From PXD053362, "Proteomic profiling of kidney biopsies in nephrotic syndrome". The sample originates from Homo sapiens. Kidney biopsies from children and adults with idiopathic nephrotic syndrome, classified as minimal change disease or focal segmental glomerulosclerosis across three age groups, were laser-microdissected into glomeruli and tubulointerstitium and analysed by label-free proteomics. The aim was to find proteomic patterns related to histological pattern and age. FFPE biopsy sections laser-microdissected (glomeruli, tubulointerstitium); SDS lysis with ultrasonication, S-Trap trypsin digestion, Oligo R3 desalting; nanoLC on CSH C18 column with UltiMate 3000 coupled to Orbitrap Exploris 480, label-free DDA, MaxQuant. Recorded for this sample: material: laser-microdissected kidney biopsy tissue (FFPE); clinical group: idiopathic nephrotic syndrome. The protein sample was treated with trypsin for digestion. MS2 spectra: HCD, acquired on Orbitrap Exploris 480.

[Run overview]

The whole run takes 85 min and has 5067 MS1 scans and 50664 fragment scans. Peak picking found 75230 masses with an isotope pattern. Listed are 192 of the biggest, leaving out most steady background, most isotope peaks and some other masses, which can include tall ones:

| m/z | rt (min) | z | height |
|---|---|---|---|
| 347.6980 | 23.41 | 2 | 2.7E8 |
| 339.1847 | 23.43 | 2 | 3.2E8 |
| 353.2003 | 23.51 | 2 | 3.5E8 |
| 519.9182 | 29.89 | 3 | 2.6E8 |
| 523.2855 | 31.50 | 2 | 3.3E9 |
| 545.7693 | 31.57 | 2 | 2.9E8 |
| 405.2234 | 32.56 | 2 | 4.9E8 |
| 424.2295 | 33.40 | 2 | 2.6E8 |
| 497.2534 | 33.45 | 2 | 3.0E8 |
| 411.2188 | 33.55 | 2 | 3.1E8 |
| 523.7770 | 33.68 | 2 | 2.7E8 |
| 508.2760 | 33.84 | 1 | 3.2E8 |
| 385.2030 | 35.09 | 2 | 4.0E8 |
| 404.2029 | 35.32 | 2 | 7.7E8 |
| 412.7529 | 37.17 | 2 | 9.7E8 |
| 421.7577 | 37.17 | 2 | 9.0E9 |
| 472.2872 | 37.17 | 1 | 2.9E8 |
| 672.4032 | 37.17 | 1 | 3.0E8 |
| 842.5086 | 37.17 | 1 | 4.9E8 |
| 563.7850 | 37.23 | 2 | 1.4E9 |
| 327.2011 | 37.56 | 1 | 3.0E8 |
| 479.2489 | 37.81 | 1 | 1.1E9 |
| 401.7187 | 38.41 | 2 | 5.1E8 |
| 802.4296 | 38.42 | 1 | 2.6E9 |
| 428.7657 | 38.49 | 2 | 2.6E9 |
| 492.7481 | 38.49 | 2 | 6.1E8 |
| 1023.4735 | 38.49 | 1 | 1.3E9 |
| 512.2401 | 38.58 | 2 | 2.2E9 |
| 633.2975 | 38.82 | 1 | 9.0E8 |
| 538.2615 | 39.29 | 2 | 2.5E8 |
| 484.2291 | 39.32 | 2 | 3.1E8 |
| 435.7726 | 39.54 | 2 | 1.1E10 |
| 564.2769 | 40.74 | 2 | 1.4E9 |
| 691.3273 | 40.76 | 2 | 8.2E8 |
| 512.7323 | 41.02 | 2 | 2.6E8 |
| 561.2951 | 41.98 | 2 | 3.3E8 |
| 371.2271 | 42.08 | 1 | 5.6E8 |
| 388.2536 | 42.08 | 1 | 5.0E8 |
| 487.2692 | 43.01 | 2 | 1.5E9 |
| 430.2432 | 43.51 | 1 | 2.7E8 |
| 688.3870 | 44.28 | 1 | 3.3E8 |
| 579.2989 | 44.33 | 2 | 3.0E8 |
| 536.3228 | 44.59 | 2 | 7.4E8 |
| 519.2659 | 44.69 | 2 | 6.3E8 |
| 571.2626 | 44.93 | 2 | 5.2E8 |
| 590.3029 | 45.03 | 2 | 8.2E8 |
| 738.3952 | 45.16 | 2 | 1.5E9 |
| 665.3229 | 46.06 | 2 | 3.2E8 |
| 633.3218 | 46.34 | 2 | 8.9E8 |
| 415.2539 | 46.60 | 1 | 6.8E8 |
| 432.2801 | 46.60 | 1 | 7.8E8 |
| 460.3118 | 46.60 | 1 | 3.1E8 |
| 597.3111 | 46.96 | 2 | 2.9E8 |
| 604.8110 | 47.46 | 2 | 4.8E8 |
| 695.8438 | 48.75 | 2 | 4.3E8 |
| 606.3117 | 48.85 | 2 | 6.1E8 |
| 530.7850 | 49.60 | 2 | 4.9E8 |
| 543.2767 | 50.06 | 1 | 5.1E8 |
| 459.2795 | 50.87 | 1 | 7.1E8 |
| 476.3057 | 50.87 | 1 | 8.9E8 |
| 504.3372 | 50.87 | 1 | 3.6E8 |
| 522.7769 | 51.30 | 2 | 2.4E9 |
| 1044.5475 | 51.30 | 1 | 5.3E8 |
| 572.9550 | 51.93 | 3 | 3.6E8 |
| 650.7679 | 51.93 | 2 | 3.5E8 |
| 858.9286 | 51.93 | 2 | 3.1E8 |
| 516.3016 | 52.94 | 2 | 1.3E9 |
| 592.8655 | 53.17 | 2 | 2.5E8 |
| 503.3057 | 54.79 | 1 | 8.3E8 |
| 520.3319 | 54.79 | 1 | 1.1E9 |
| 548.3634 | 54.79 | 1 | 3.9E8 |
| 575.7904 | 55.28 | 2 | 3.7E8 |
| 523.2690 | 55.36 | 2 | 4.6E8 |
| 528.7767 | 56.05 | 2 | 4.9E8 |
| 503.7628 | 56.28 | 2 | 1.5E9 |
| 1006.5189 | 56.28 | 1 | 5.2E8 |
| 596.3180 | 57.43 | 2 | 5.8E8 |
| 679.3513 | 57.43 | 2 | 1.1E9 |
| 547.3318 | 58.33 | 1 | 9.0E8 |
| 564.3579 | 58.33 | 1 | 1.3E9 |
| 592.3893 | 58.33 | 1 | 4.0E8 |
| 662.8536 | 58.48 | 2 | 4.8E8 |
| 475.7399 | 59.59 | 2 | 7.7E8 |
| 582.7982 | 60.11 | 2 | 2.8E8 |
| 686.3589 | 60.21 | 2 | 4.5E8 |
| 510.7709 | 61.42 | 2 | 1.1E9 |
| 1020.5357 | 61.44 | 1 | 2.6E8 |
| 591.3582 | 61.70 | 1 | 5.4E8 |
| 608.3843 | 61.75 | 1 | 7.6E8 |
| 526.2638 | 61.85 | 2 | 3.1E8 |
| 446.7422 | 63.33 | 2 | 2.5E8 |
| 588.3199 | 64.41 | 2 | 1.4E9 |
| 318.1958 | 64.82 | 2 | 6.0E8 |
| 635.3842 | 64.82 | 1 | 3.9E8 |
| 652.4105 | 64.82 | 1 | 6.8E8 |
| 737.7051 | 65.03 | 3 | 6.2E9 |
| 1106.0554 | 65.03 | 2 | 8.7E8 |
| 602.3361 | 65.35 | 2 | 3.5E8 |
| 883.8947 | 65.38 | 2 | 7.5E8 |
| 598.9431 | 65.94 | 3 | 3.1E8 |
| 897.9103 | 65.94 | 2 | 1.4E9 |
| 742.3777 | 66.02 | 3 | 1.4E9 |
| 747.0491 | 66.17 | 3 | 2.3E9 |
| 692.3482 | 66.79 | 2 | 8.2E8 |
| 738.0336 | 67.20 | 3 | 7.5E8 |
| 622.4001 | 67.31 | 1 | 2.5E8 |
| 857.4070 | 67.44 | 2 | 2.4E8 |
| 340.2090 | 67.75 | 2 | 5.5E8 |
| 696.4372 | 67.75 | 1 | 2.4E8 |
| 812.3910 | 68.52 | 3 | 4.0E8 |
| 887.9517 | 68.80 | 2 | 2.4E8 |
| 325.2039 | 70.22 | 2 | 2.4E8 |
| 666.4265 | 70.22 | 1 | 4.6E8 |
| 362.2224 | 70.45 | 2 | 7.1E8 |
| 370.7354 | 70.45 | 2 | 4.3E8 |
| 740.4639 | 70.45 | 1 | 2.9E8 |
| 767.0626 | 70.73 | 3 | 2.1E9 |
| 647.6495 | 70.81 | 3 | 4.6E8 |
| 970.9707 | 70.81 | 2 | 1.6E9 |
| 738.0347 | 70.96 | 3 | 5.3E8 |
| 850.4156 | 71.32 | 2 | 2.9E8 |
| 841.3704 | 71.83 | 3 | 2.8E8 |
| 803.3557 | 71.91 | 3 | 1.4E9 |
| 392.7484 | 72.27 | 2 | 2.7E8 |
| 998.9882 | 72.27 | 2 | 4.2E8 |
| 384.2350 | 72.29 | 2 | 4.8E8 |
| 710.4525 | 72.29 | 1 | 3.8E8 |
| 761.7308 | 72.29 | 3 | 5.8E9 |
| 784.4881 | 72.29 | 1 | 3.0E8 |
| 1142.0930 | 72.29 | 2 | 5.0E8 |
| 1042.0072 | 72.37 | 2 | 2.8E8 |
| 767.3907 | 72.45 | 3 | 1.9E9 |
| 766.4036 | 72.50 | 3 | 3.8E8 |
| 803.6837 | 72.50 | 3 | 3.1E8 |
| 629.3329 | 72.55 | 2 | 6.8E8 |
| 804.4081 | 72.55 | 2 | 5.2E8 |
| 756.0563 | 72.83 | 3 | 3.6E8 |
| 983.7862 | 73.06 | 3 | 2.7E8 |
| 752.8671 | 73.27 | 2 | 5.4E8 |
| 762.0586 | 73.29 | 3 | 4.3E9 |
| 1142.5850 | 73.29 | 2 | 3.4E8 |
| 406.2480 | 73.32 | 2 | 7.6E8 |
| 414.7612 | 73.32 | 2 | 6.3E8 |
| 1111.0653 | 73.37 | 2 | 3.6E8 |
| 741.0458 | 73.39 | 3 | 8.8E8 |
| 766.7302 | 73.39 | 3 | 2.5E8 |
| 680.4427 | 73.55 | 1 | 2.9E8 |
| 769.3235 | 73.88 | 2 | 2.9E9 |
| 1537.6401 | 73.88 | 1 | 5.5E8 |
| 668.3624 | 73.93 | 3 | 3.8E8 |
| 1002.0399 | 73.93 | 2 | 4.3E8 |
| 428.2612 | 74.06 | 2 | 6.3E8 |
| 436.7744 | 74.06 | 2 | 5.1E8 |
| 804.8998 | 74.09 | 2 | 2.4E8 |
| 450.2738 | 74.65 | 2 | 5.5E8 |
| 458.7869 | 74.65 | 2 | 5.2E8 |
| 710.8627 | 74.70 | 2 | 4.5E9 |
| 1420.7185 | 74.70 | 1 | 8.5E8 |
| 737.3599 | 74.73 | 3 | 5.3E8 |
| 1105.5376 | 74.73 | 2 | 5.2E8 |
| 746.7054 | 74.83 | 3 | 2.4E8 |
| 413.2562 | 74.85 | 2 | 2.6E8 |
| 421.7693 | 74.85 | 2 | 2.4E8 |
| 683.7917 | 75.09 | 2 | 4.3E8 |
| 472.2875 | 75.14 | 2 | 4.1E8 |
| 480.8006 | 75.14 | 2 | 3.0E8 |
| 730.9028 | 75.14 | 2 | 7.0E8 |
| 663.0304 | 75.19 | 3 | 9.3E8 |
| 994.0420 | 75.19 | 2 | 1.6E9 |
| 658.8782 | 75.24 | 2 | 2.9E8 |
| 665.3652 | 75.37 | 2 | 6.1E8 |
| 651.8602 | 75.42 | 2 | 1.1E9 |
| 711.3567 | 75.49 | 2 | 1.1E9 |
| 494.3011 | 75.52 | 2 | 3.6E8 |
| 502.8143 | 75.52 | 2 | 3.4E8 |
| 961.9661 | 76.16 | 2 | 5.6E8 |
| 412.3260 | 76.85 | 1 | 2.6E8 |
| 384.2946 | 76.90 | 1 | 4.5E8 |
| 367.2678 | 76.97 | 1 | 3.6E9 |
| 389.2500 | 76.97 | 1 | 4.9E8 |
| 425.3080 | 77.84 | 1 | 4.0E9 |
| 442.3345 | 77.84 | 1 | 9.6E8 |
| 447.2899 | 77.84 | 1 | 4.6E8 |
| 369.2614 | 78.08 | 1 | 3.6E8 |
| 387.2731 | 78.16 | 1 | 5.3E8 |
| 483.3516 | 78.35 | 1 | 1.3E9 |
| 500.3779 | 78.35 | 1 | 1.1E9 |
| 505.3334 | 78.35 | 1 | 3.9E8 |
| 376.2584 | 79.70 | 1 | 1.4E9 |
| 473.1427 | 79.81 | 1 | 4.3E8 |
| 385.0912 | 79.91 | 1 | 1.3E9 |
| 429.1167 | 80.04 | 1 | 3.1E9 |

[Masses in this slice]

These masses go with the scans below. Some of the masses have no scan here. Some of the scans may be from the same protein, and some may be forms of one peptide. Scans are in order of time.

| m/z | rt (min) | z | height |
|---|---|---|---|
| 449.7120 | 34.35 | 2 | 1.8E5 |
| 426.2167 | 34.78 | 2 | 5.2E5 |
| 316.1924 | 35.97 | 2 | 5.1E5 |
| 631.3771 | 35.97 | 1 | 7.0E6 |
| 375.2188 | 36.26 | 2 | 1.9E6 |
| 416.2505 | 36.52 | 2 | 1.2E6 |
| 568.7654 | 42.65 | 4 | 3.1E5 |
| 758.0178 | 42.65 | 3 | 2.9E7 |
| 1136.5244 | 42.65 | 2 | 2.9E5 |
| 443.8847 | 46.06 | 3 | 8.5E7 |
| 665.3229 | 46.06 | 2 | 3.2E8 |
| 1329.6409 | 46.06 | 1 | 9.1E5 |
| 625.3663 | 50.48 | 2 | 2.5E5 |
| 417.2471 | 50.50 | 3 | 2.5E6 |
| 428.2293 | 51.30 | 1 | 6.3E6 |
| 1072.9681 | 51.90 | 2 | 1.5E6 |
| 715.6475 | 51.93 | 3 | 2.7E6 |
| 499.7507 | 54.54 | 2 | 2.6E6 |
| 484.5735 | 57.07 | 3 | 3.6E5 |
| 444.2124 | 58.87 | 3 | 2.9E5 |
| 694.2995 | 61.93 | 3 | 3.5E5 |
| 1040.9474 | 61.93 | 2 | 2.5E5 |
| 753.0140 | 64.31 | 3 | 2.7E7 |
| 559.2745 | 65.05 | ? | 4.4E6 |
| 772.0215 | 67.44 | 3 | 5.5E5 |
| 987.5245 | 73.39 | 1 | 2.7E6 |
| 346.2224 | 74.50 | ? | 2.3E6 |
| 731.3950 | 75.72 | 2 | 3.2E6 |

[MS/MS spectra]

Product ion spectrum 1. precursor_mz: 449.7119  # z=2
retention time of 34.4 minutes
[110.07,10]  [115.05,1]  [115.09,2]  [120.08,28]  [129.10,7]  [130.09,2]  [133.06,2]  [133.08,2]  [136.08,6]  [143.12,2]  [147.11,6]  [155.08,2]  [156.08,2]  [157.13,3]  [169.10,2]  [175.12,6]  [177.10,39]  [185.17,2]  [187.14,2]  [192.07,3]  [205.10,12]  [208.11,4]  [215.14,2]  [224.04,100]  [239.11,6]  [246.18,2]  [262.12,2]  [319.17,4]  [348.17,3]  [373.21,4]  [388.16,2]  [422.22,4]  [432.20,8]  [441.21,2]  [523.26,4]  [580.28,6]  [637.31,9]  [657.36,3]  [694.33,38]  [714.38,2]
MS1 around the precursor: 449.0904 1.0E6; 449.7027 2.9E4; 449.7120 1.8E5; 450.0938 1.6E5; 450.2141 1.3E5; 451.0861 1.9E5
Ions assigned: 177.10 (a(2)+), 694.33 (y(8)+), 120.08 (F immonium), 205.10 (b(2)+), 637.31 (y(7)+), 175.12 (y(1)+), 580.28 (y(6)+), 523.26 (y(5)+), 319.17 (y(3)+), 262.12 (b(3)+), 115.05 (internal GG)
Assignment: GFGGGGFGSR (confidence 99%)

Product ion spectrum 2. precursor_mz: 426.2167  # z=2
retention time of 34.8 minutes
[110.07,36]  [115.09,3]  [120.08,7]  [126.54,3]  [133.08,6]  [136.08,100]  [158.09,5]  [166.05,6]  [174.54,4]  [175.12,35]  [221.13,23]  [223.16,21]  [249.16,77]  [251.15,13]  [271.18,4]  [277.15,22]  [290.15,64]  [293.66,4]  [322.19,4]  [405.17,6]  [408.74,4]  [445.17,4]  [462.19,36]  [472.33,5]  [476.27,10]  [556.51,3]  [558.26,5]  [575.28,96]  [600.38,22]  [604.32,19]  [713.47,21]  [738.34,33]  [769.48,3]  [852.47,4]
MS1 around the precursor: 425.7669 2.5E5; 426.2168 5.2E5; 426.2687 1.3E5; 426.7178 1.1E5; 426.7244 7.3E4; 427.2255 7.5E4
Ions assigned: 136.08 (Y immonium), 575.28 (y(5)+), 249.16 (a(2)+), 290.15 (y(2)+), 462.19 (y(4)+), 175.12 (y(1)+), 738.34 (y(6)+), 277.15 (b(2)+), 405.17 (y(3)+), 558.26 (y(5)-NH3+), 158.09 (y(1)-NH3+), 445.17 (y(4)-NH3+)
Assignment: LYLGDDR (confidence 99%)

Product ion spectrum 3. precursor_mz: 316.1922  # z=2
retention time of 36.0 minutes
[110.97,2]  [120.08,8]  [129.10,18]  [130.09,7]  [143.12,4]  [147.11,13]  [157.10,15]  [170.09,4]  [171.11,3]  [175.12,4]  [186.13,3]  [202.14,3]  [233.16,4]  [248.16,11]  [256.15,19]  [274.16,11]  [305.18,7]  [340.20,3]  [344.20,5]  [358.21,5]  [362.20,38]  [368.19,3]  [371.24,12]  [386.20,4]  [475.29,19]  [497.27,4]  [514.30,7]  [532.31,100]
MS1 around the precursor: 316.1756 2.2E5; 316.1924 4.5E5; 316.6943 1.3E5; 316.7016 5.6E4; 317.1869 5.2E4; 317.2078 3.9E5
Ions assigned: 532.31 (y(6)+), 362.20 (y(4)+), 475.29 (y(5)+), 129.10 (a(2)+), 157.10 (b(2)+), 147.11 (y(1)+), 248.16 (y(2)+), 130.09 (y(1)-NH3+), 305.18 (y(3)+), 514.30 (y(6)-H2O+), 344.20 (y(4)-H2O+), 143.12 (internal GL-CO), 171.11 (internal GL)
Assignment: VGLGGTK (confidence 99%)

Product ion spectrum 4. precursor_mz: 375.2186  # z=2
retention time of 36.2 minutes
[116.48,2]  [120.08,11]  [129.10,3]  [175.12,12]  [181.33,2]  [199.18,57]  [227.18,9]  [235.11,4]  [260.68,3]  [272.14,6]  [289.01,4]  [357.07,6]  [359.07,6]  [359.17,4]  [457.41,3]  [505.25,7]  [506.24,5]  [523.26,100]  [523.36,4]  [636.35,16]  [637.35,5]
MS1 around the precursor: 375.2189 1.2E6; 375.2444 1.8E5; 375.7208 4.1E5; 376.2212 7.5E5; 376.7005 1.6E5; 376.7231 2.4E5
Ions assigned: 523.26 (y(5)+), 199.18 (a(2)+), 636.35 (y(6)+), 175.12 (y(1)+), 120.08 (F immonium), 227.18 (b(2)+), 505.25 (y(5)-H2O+), 506.24 (y(5)-NH3+)
Assignment: LISGGFR (confidence 90%)

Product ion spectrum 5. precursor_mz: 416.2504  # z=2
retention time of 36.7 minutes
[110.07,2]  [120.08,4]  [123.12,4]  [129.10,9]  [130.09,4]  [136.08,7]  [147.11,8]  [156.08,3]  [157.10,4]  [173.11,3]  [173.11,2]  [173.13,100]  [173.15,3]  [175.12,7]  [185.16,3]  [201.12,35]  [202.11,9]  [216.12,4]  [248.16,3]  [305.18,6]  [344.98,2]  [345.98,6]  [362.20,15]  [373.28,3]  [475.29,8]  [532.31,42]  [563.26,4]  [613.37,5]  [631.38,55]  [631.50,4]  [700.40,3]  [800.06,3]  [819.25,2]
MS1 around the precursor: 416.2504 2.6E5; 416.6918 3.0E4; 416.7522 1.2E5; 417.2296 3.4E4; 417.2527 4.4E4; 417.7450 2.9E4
Compared with scan 3, this peptide measures about 200.12 Da heavier. The peaks in common include scan 3's y(1)+, y(2)+, y(3)+, y(4)+, y(5)+ and y(6)+.
Ions assigned: 173.13 (a(2)+), 631.38 (y(7)+), 532.31 (y(6)+), 201.12 (b(2)+), 362.20 (y(4)+), 129.10 (y(1)-H2O+), 147.11 (y(1)+), 475.29 (y(5)+), 305.18 (y(3)+), 613.37 (y(7)-H2O+), 157.10 (internal VG), 130.09 (y(1)-NH3+), 248.16 (y(2)+)
Assignment: SLVGLGGTK (confidence 99%)

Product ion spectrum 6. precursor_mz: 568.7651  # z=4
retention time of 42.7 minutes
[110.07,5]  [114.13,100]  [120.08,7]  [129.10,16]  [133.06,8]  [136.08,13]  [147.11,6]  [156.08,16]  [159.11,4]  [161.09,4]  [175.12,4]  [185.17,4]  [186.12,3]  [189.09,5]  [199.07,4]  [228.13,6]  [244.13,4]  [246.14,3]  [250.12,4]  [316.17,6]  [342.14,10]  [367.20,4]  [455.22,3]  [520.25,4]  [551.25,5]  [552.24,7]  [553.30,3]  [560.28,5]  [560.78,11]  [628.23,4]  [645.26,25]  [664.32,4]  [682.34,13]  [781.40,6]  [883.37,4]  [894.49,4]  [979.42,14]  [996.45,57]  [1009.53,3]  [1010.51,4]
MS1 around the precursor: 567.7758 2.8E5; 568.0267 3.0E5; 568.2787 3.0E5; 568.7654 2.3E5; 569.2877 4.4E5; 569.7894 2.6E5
Ions assigned: 129.10 (y(1)-H2O+), 136.08 (Y immonium), 682.34 (y(5)+), 560.78 (y(9)-NH3++), 781.40 (y(6)+), 147.11 (y(1)+), 189.09 (b(2)+), 560.28 (y(9)-H2O++), 161.09 (a(2)+), 894.49 (y(7)+), 553.30 (y(4)+), 1009.53 (y(8)+)
Assignment: TSQNSELNNM[+15.9949]QDLVEDYKK (confidence 90%)

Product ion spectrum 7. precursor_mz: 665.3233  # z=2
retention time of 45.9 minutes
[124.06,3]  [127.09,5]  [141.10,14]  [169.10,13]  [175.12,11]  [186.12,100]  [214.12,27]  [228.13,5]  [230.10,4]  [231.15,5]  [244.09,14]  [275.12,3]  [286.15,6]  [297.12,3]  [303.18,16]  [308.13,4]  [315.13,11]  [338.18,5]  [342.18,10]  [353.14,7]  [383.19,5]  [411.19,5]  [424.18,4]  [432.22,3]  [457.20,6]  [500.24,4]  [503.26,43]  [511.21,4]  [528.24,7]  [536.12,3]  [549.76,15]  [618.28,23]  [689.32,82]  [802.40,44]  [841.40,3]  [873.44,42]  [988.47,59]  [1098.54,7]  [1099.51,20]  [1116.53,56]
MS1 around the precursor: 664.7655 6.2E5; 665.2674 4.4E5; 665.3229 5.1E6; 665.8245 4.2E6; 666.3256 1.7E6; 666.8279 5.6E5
Ions assigned: 186.12 (a(2)+), 689.32 (y(6)+), 988.47 (y(9)+), 1116.53 (y(10)+), 802.40 (y(7)+), 503.26 (y(4)+), 873.44 (y(8)+), 214.12 (b(2)+), 618.28 (y(5)+), 1099.51 (y(10)-NH3+), 303.18 (y(2)+), 549.76 (y(10)-H2O++), 244.09 (internal QD), 175.12 (y(1)+), 315.13 (internal QDA), 342.18 (b(3)+), 528.24 (b(5)+), 457.20 (b(4)+), 286.15 (y(2)-NH3+), 228.13 (internal VQ), 511.21 (b(5)-NH3+), 500.24 (a(5)+), 432.22 (y(3)+)
Assignment: NVQDAIADAEQR (confidence 99%)

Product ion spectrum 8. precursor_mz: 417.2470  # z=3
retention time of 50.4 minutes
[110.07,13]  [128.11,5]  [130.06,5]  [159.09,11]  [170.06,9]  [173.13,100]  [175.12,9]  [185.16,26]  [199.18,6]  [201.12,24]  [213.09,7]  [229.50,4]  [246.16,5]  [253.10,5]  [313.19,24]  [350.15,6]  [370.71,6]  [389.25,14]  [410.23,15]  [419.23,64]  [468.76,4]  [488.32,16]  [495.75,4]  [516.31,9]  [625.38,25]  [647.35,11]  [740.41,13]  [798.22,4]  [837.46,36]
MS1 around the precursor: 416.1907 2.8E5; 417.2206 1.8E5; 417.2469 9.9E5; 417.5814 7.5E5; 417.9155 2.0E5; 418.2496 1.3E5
Ions assigned: 173.13 (a(2)+), 419.23 (y(7)++), 837.46 (y(7)+), 625.38 (y(5)+), 201.12 (b(2)+), 313.19 (y(5)++), 488.32 (y(4)+), 410.23 (y(7)-H2O++), 389.25 (y(3)+), 110.07 (H immonium), 740.41 (y(6)+), 516.31 (y(9)-H2O++), 175.12 (y(1)+), 213.09 (internal PD), 370.71 (y(6)++), 350.15 (internal PDH), 253.10 (internal DH), 468.76 (y(8)++)
Assignment: SLLVPDHVITR (confidence 99%)

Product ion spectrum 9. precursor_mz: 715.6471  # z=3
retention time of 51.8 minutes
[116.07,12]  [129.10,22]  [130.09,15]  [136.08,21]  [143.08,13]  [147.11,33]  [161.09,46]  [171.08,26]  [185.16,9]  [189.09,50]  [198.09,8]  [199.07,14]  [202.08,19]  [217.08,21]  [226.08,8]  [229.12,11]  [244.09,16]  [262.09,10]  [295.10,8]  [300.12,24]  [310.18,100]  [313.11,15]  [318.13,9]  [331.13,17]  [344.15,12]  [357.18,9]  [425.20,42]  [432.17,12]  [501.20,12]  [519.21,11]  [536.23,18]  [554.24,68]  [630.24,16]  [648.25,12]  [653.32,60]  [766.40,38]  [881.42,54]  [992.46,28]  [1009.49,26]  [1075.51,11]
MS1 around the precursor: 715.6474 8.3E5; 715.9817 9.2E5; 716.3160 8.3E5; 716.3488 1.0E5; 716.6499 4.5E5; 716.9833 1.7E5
Ions assigned: 310.18 (y(2)+), 554.24 (y(4)+), 653.32 (y(5)+), 881.42 (y(7)+), 189.09 (b(2)+), 161.09 (a(2)+), 425.20 (y(3)+), 766.40 (y(6)+), 147.11 (y(1)+), 992.46 (y(8)-NH3+), 171.08 (b(2)-H2O+), 1009.49 (y(8)+), 300.12 (b(3)-H2O+), 129.10 (y(1)-H2O+), 217.08 (internal SQ[+0.9840]), 136.08 (Y immonium), 202.08 (internal NS), 536.23 (y(4)-H2O+), 331.13 (internal SQ[+0.9840]N), 244.09 (internal Q[+0.9840]N), 630.24 (b(6)-H2O+), 130.09 (y(1)-NH3+), 313.11 (internal SQ[+0.9840]N-H2O), 199.07 (internal SQ[+0.9840]-H2O), 648.25 (b(6)+), 432.17 (b(4)+), 501.20 (b(5)-H2O+), 344.15 (internal VED), 519.21 (b(5)+), 229.12 (internal DL), 262.09 (internal NM[+15.9949]), 318.13 (b(3)+), 357.18 (internal ELN)
Assignment: TSQ[+0.9840]NSELNNM[+15.9949]QDLVEDYK (confidence 95%)

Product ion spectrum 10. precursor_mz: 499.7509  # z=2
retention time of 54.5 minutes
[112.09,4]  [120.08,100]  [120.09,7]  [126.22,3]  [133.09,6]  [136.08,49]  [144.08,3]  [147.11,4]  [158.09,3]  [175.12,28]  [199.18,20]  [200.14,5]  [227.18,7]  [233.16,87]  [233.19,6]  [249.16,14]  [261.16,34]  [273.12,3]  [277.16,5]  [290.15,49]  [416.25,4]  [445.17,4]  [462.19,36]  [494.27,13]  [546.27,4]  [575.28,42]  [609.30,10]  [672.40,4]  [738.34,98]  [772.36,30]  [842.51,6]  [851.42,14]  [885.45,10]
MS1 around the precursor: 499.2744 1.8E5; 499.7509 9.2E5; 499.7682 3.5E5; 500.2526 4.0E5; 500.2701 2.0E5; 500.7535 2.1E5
Against scan 2, this peptide measures about 147.07 Da heavier. The peaks in common include scan 2's y(1)+, y(2)+, y(4)+, y(5)+ and y(6)+.
Ions assigned: 120.08 (F immonium), 738.34 (y(6)+), 233.16 (a(2)+), 136.08 (Y immonium), 290.15 (y(2)+), 575.28 (y(5)+), 462.19 (y(4)+), 261.16 (b(2)+), 175.12 (y(1)+), 851.42 (y(7)+), 249.16 (internal LY-CO), 277.16 (internal LY), 445.17 (y(4)-NH3+), 112.09 (R-NH3 immonium), 158.09 (y(1)-NH3+), 273.12 (y(2)-NH3+)
Assignment: FLYLGDDR (confidence 99%)

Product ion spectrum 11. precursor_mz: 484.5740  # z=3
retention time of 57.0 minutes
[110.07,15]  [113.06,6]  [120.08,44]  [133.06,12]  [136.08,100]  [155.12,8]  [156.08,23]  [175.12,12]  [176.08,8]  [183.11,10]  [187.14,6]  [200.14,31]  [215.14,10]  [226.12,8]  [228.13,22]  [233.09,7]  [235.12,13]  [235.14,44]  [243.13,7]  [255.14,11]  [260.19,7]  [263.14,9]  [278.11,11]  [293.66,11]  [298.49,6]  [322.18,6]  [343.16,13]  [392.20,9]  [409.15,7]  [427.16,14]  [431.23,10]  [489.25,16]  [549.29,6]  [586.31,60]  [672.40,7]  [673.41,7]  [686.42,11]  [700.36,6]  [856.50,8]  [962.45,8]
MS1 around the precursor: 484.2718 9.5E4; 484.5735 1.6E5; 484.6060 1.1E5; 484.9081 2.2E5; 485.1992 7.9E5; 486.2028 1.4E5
Ions assigned: 136.08 (Y immonium), 586.31 (y(5)+), 235.14 (a(2)+), 120.08 (F immonium), 200.14 (internal NL-CO), 156.08 (y(1)+), 228.13 (internal NL), 489.25 (y(4)+), 110.07 (H immonium), 235.12 (internal PH), 343.16 (internal NLD), 293.66 (y(5)++), 278.11 (internal YN), 255.14 (y(2)+), 263.14 (b(2)+), 392.20 (y(3)+), 962.45 (y(8)+)
Assignment: VYNLDFNPPHVH (confidence 99%)

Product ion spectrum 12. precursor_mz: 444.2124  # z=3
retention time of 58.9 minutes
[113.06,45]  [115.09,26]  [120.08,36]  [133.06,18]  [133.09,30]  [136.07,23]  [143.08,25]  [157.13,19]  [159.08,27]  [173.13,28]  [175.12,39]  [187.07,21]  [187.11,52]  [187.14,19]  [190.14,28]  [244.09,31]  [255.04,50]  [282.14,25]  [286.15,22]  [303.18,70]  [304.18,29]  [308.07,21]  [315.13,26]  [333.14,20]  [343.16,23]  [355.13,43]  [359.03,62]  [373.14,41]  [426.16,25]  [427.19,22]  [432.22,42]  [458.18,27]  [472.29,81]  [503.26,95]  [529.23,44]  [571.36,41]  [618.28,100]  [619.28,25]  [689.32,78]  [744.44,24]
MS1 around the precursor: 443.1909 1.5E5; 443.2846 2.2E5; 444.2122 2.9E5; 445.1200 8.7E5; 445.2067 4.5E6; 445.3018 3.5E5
Relative to scan 7, the neutral mass is about 0.98 Da heavier. Shared peaks include scan 7's y(1)+, y(2)+, y(3)+, y(4)+, y(5)+ and y(6)+. Shifted by that mass: scan 7's b(3)+ to 343.16, b(4)+ to 458.18, b(5)+ to 529.23.
Ions assigned: 618.28 (y(5)+), 503.26 (y(4)+), 689.32 (y(6)+), 303.18 (y(2)+), 187.11 (a(2)+), 529.23 (b(5)+), 432.22 (y(3)+), 175.12 (y(1)+), 458.18 (b(4)+), 315.13 (internal QDA), 343.16 (b(3)+), 286.15 (y(2)-NH3+)
Assignment: N[+0.9840]VQDAIADAEQR (confidence 75%); else NVQ[+0.9840]DAIADAEQR (confidence 25%)

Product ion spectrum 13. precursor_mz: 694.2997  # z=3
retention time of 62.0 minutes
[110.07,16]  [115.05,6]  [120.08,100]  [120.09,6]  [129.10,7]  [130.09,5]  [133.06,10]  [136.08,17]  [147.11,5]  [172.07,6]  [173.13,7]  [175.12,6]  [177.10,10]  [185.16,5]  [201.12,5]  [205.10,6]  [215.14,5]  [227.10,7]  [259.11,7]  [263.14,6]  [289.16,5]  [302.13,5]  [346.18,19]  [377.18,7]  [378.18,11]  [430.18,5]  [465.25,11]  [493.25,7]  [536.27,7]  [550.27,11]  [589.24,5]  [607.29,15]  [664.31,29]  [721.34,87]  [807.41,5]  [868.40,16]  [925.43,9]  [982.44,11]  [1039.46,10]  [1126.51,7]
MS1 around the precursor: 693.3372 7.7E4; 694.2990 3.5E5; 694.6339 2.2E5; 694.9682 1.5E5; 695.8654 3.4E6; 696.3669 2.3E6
Ions assigned: 120.08 (F immonium), 721.34 (y(9)+), 664.31 (y(8)+), 346.18 (y(4)+), 868.40 (y(10)+), 607.29 (y(7)+), 550.27 (y(6)+), 982.44 (y(12)+), 177.10 (internal FG-CO), 1039.46 (y(13)+), 925.43 (y(11)+), 493.25 (y(5)+), 259.11 (b(4)+), 1126.51 (y(14)+), 172.07 (b(3)+), 115.05 (b(2)+), 205.10 (internal FG), 175.12 (y(1)+), 289.16 (y(3)+), 589.24 (b(8)-H2O+)
Assignment: GGGSSFGGGSGFSGGGFGGGGFGGGR (confidence 99%)

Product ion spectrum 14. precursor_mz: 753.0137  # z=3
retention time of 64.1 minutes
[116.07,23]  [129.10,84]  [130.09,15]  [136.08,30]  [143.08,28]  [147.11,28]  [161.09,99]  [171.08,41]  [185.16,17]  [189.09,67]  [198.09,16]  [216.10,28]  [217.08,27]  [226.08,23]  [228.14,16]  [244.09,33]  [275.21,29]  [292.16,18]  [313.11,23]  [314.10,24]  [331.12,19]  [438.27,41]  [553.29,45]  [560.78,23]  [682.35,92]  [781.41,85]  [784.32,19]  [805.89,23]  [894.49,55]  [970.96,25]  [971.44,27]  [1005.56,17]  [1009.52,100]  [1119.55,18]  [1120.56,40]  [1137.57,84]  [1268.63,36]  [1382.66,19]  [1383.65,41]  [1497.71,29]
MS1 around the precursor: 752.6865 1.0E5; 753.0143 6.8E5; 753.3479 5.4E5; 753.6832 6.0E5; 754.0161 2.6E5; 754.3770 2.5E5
Compared with scan 6, this peptide measures about 15.01 Da lighter. Shared peaks include scan 6's b(2)+, y(1)+, y(4)+, y(5)+, y(6)+, y(7)+ and y(8)+.
Ions assigned: 1009.52 (y(8)+), 161.09 (a(2)+), 682.35 (y(5)+), 781.41 (y(6)+), 129.10 (y(1)-H2O+), 1137.57 (y(9)+), 189.09 (b(2)+), 894.49 (y(7)+), 553.29 (y(4)+), 438.27 (y(3)+), 171.08 (b(2)-H2O+), 1120.56 (y(9)-NH3+), 1268.63 (y(10)+), 244.09 (internal QD), 136.08 (Y immonium), 275.21 (y(2)+), 1497.71 (y(12)+), 216.10 (internal SQ), 147.11 (y(1)+), 217.08 (internal SE), 970.96 (y(16)++), 560.78 (y(9)-NH3++), 805.89 (y(13)++), 313.11 (internal NSE-H2O), 331.12 (internal NSE), 1382.66 (y(11)+), 292.16 (internal YK), 1119.55 (y(9)-H2O+), 198.09 (internal SQ-H2O), 130.09 (y(1)-NH3+)
Assignment: TSQNSELN[+0.9840]NMQDLVEDYKK (confidence 55%); else TSQNSELNN[+0.9840]MQDLVEDYKK (confidence 40%)

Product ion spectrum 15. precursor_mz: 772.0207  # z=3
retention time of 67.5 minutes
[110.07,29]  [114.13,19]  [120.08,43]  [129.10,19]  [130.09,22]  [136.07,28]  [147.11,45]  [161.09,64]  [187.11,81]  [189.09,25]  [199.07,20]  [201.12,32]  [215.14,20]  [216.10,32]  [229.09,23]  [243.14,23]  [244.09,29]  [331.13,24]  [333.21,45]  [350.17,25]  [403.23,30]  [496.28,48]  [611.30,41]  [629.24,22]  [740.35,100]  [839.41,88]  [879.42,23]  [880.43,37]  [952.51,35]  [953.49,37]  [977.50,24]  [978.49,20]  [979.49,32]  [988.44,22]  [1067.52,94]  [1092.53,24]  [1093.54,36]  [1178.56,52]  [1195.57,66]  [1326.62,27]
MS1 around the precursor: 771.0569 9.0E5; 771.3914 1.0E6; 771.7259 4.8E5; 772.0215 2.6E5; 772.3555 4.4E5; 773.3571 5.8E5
Ions assigned: 740.35 (y(5)+), 1067.52 (y(8)+), 839.41 (y(6)+), 1195.57 (y(9)+), 161.09 (a(2)+), 1178.56 (y(9)-NH3+), 496.28 (y(3)+), 147.11 (y(1)+), 333.21 (y(2)+), 611.30 (y(4)+), 952.51 (y(7)+), 216.10 (internal SQ), 244.09 (internal QD), 136.07 (Y immonium), 1326.62 (y(10)+), 189.09 (b(2)+), 350.17 (internal YK[+58.0055]), 331.13 (internal NSE), 243.14 (internal EL), 229.09 (internal NN), 988.44 (b(9)+), 629.24 (b(6)-H2O+), 130.09 (y(1)-NH3+), 215.14 (internal EL-CO), 129.10 (y(1)-H2O+)
Assignment: TSQNSELNNMQDLVEDYK[+58.0055]K (confidence 75%)

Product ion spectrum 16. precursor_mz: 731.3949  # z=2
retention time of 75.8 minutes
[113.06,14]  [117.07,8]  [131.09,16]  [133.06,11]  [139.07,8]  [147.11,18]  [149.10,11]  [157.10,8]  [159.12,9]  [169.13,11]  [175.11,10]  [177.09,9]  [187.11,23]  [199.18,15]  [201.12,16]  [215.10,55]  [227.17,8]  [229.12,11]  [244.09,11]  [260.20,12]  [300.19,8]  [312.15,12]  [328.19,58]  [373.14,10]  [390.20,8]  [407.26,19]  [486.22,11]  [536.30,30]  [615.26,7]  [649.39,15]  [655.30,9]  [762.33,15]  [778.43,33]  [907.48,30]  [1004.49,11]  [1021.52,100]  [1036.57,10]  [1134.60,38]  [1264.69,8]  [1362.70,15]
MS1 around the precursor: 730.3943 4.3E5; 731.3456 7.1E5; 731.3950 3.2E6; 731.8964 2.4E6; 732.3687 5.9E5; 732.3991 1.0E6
Ions assigned: 1021.52 (y(8)+), 328.19 (b(3)+), 215.10 (b(2)+), 1134.60 (y(9)+), 778.43 (y(6)+), 907.48 (y(7)+), 536.30 (y(4)+), 187.11 (a(2)+), 407.26 (y(3)+), 147.11 (y(1)+), 201.12 (internal DL-CO), 1362.70 (y(11)+), 649.39 (y(5)+), 199.18 (internal LL-CO), 260.20 (y(2)+), 486.22 (internal LNQ[+0.9840]E), 229.12 (internal DL), 1004.49 (y(8)-NH3+), 244.09 (internal NQ[+0.9840]), 373.14 (internal NQ[+0.9840]E), 390.20 (internal IEF), 227.17 (internal LL), 300.19 (a(3)+)
Assignment: VDLLNQ[+0.9840]EIEFLK (confidence 95%)

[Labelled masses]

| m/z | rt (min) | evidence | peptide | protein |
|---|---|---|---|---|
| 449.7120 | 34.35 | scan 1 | GFGGGGFGSR | KRT2 (or a close relative), a contaminant |
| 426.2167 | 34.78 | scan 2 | LYLGDDR | GDA |
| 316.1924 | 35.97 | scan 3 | VGLGGTK | KRT2 (or a close relative), a contaminant |
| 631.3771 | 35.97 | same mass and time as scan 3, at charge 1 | VGLGGTK | KRT2 (or a close relative), a contaminant |
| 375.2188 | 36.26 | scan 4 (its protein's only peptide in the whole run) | LISGGFR | PSPH (rests on one peptide) |
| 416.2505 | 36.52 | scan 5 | SLVGLGGTK | KRT2 (or a close relative), a contaminant |
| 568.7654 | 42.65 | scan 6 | TSQNSELNNM[+15.9949]QDLVEDYKK | KRT2 (or a close relative), a contaminant |
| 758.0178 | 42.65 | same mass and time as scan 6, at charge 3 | TSQNSELNNM[+15.9949]QDLVEDYKK | KRT2 (or a close relative), a contaminant |
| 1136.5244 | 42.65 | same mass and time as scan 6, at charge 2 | TSQNSELNNM[+15.9949]QDLVEDYKK | KRT2 (or a close relative), a contaminant |
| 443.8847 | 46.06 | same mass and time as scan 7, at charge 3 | NVQDAIADAEQR | KRT2 (or a close relative), a contaminant |
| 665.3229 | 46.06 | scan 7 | NVQDAIADAEQR | KRT2 (or a close relative), a contaminant |
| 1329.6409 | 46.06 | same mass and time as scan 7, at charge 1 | NVQDAIADAEQR | KRT2 (or a close relative), a contaminant |
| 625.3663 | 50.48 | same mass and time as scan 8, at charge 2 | SLLVPDHVITR | AK4 |
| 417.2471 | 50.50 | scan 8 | SLLVPDHVITR | AK4 |
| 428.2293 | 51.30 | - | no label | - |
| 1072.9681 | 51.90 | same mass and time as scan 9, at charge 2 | TSQ[+0.9840]NSELNNM[+15.9949]QDLVEDYK | KRT2 (or a close relative), a contaminant |
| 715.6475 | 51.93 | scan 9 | TSQ[+0.9840]NSELNNM[+15.9949]QDLVEDYK | KRT2 (or a close relative), a contaminant |
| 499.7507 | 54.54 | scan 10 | FLYLGDDR | GDA |
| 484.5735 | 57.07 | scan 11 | VYNLDFNPPHVH | AK4 |
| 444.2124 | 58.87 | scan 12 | N[+0.9840]VQDAIADAEQR (site uncertain) | KRT2 (or a close relative), a contaminant |
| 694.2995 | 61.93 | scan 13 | GGGSSFGGGSGFSGGGFGGGGFGGGR | KRT2 (or a close relative), a contaminant |
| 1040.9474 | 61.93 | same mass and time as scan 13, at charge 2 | GGGSSFGGGSGFSGGGFGGGGFGGGR | KRT2 (or a close relative), a contaminant |
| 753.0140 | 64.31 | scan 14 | TSQNSELN[+0.9840]NMQDLVEDYKK (site uncertain) | KRT2 (or a close relative), a contaminant |
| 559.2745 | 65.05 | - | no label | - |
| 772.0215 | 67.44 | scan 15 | TSQNSELNNMQDLVEDYK[+58.0055]K (uncertain) | KRT2 (or a close relative), a contaminant, if the peptide is right |
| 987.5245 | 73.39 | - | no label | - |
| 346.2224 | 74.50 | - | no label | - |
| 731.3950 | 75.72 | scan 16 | VDLLNQ[+0.9840]EIEFLK | KRT2 (or a close relative), a contaminant |

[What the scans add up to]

- Scans 1, 3, 5, 6, 7, 9, 12, 13, 14 and 16: 8 peptides of Keratin, type II cytoskeletal 2 epidermal (KRT2, P35908), a common contaminant. These scans cover residues 52-70, 97-122, 248-266, 303-314 and 419-430 of its 639 residues. Scan 15 may belong here too.
- Scans 2 and 10: 2 peptides of Guanine deaminase (GDA, Q9Y2T3). These scans cover residues 428-435 of its 454 residues.
- Scans 8 and 11: 2 peptides of Adenylate kinase 4, mitochondrial (AK4, P27144). These scans cover residues 61-71 and 135-146 of its 223 residues.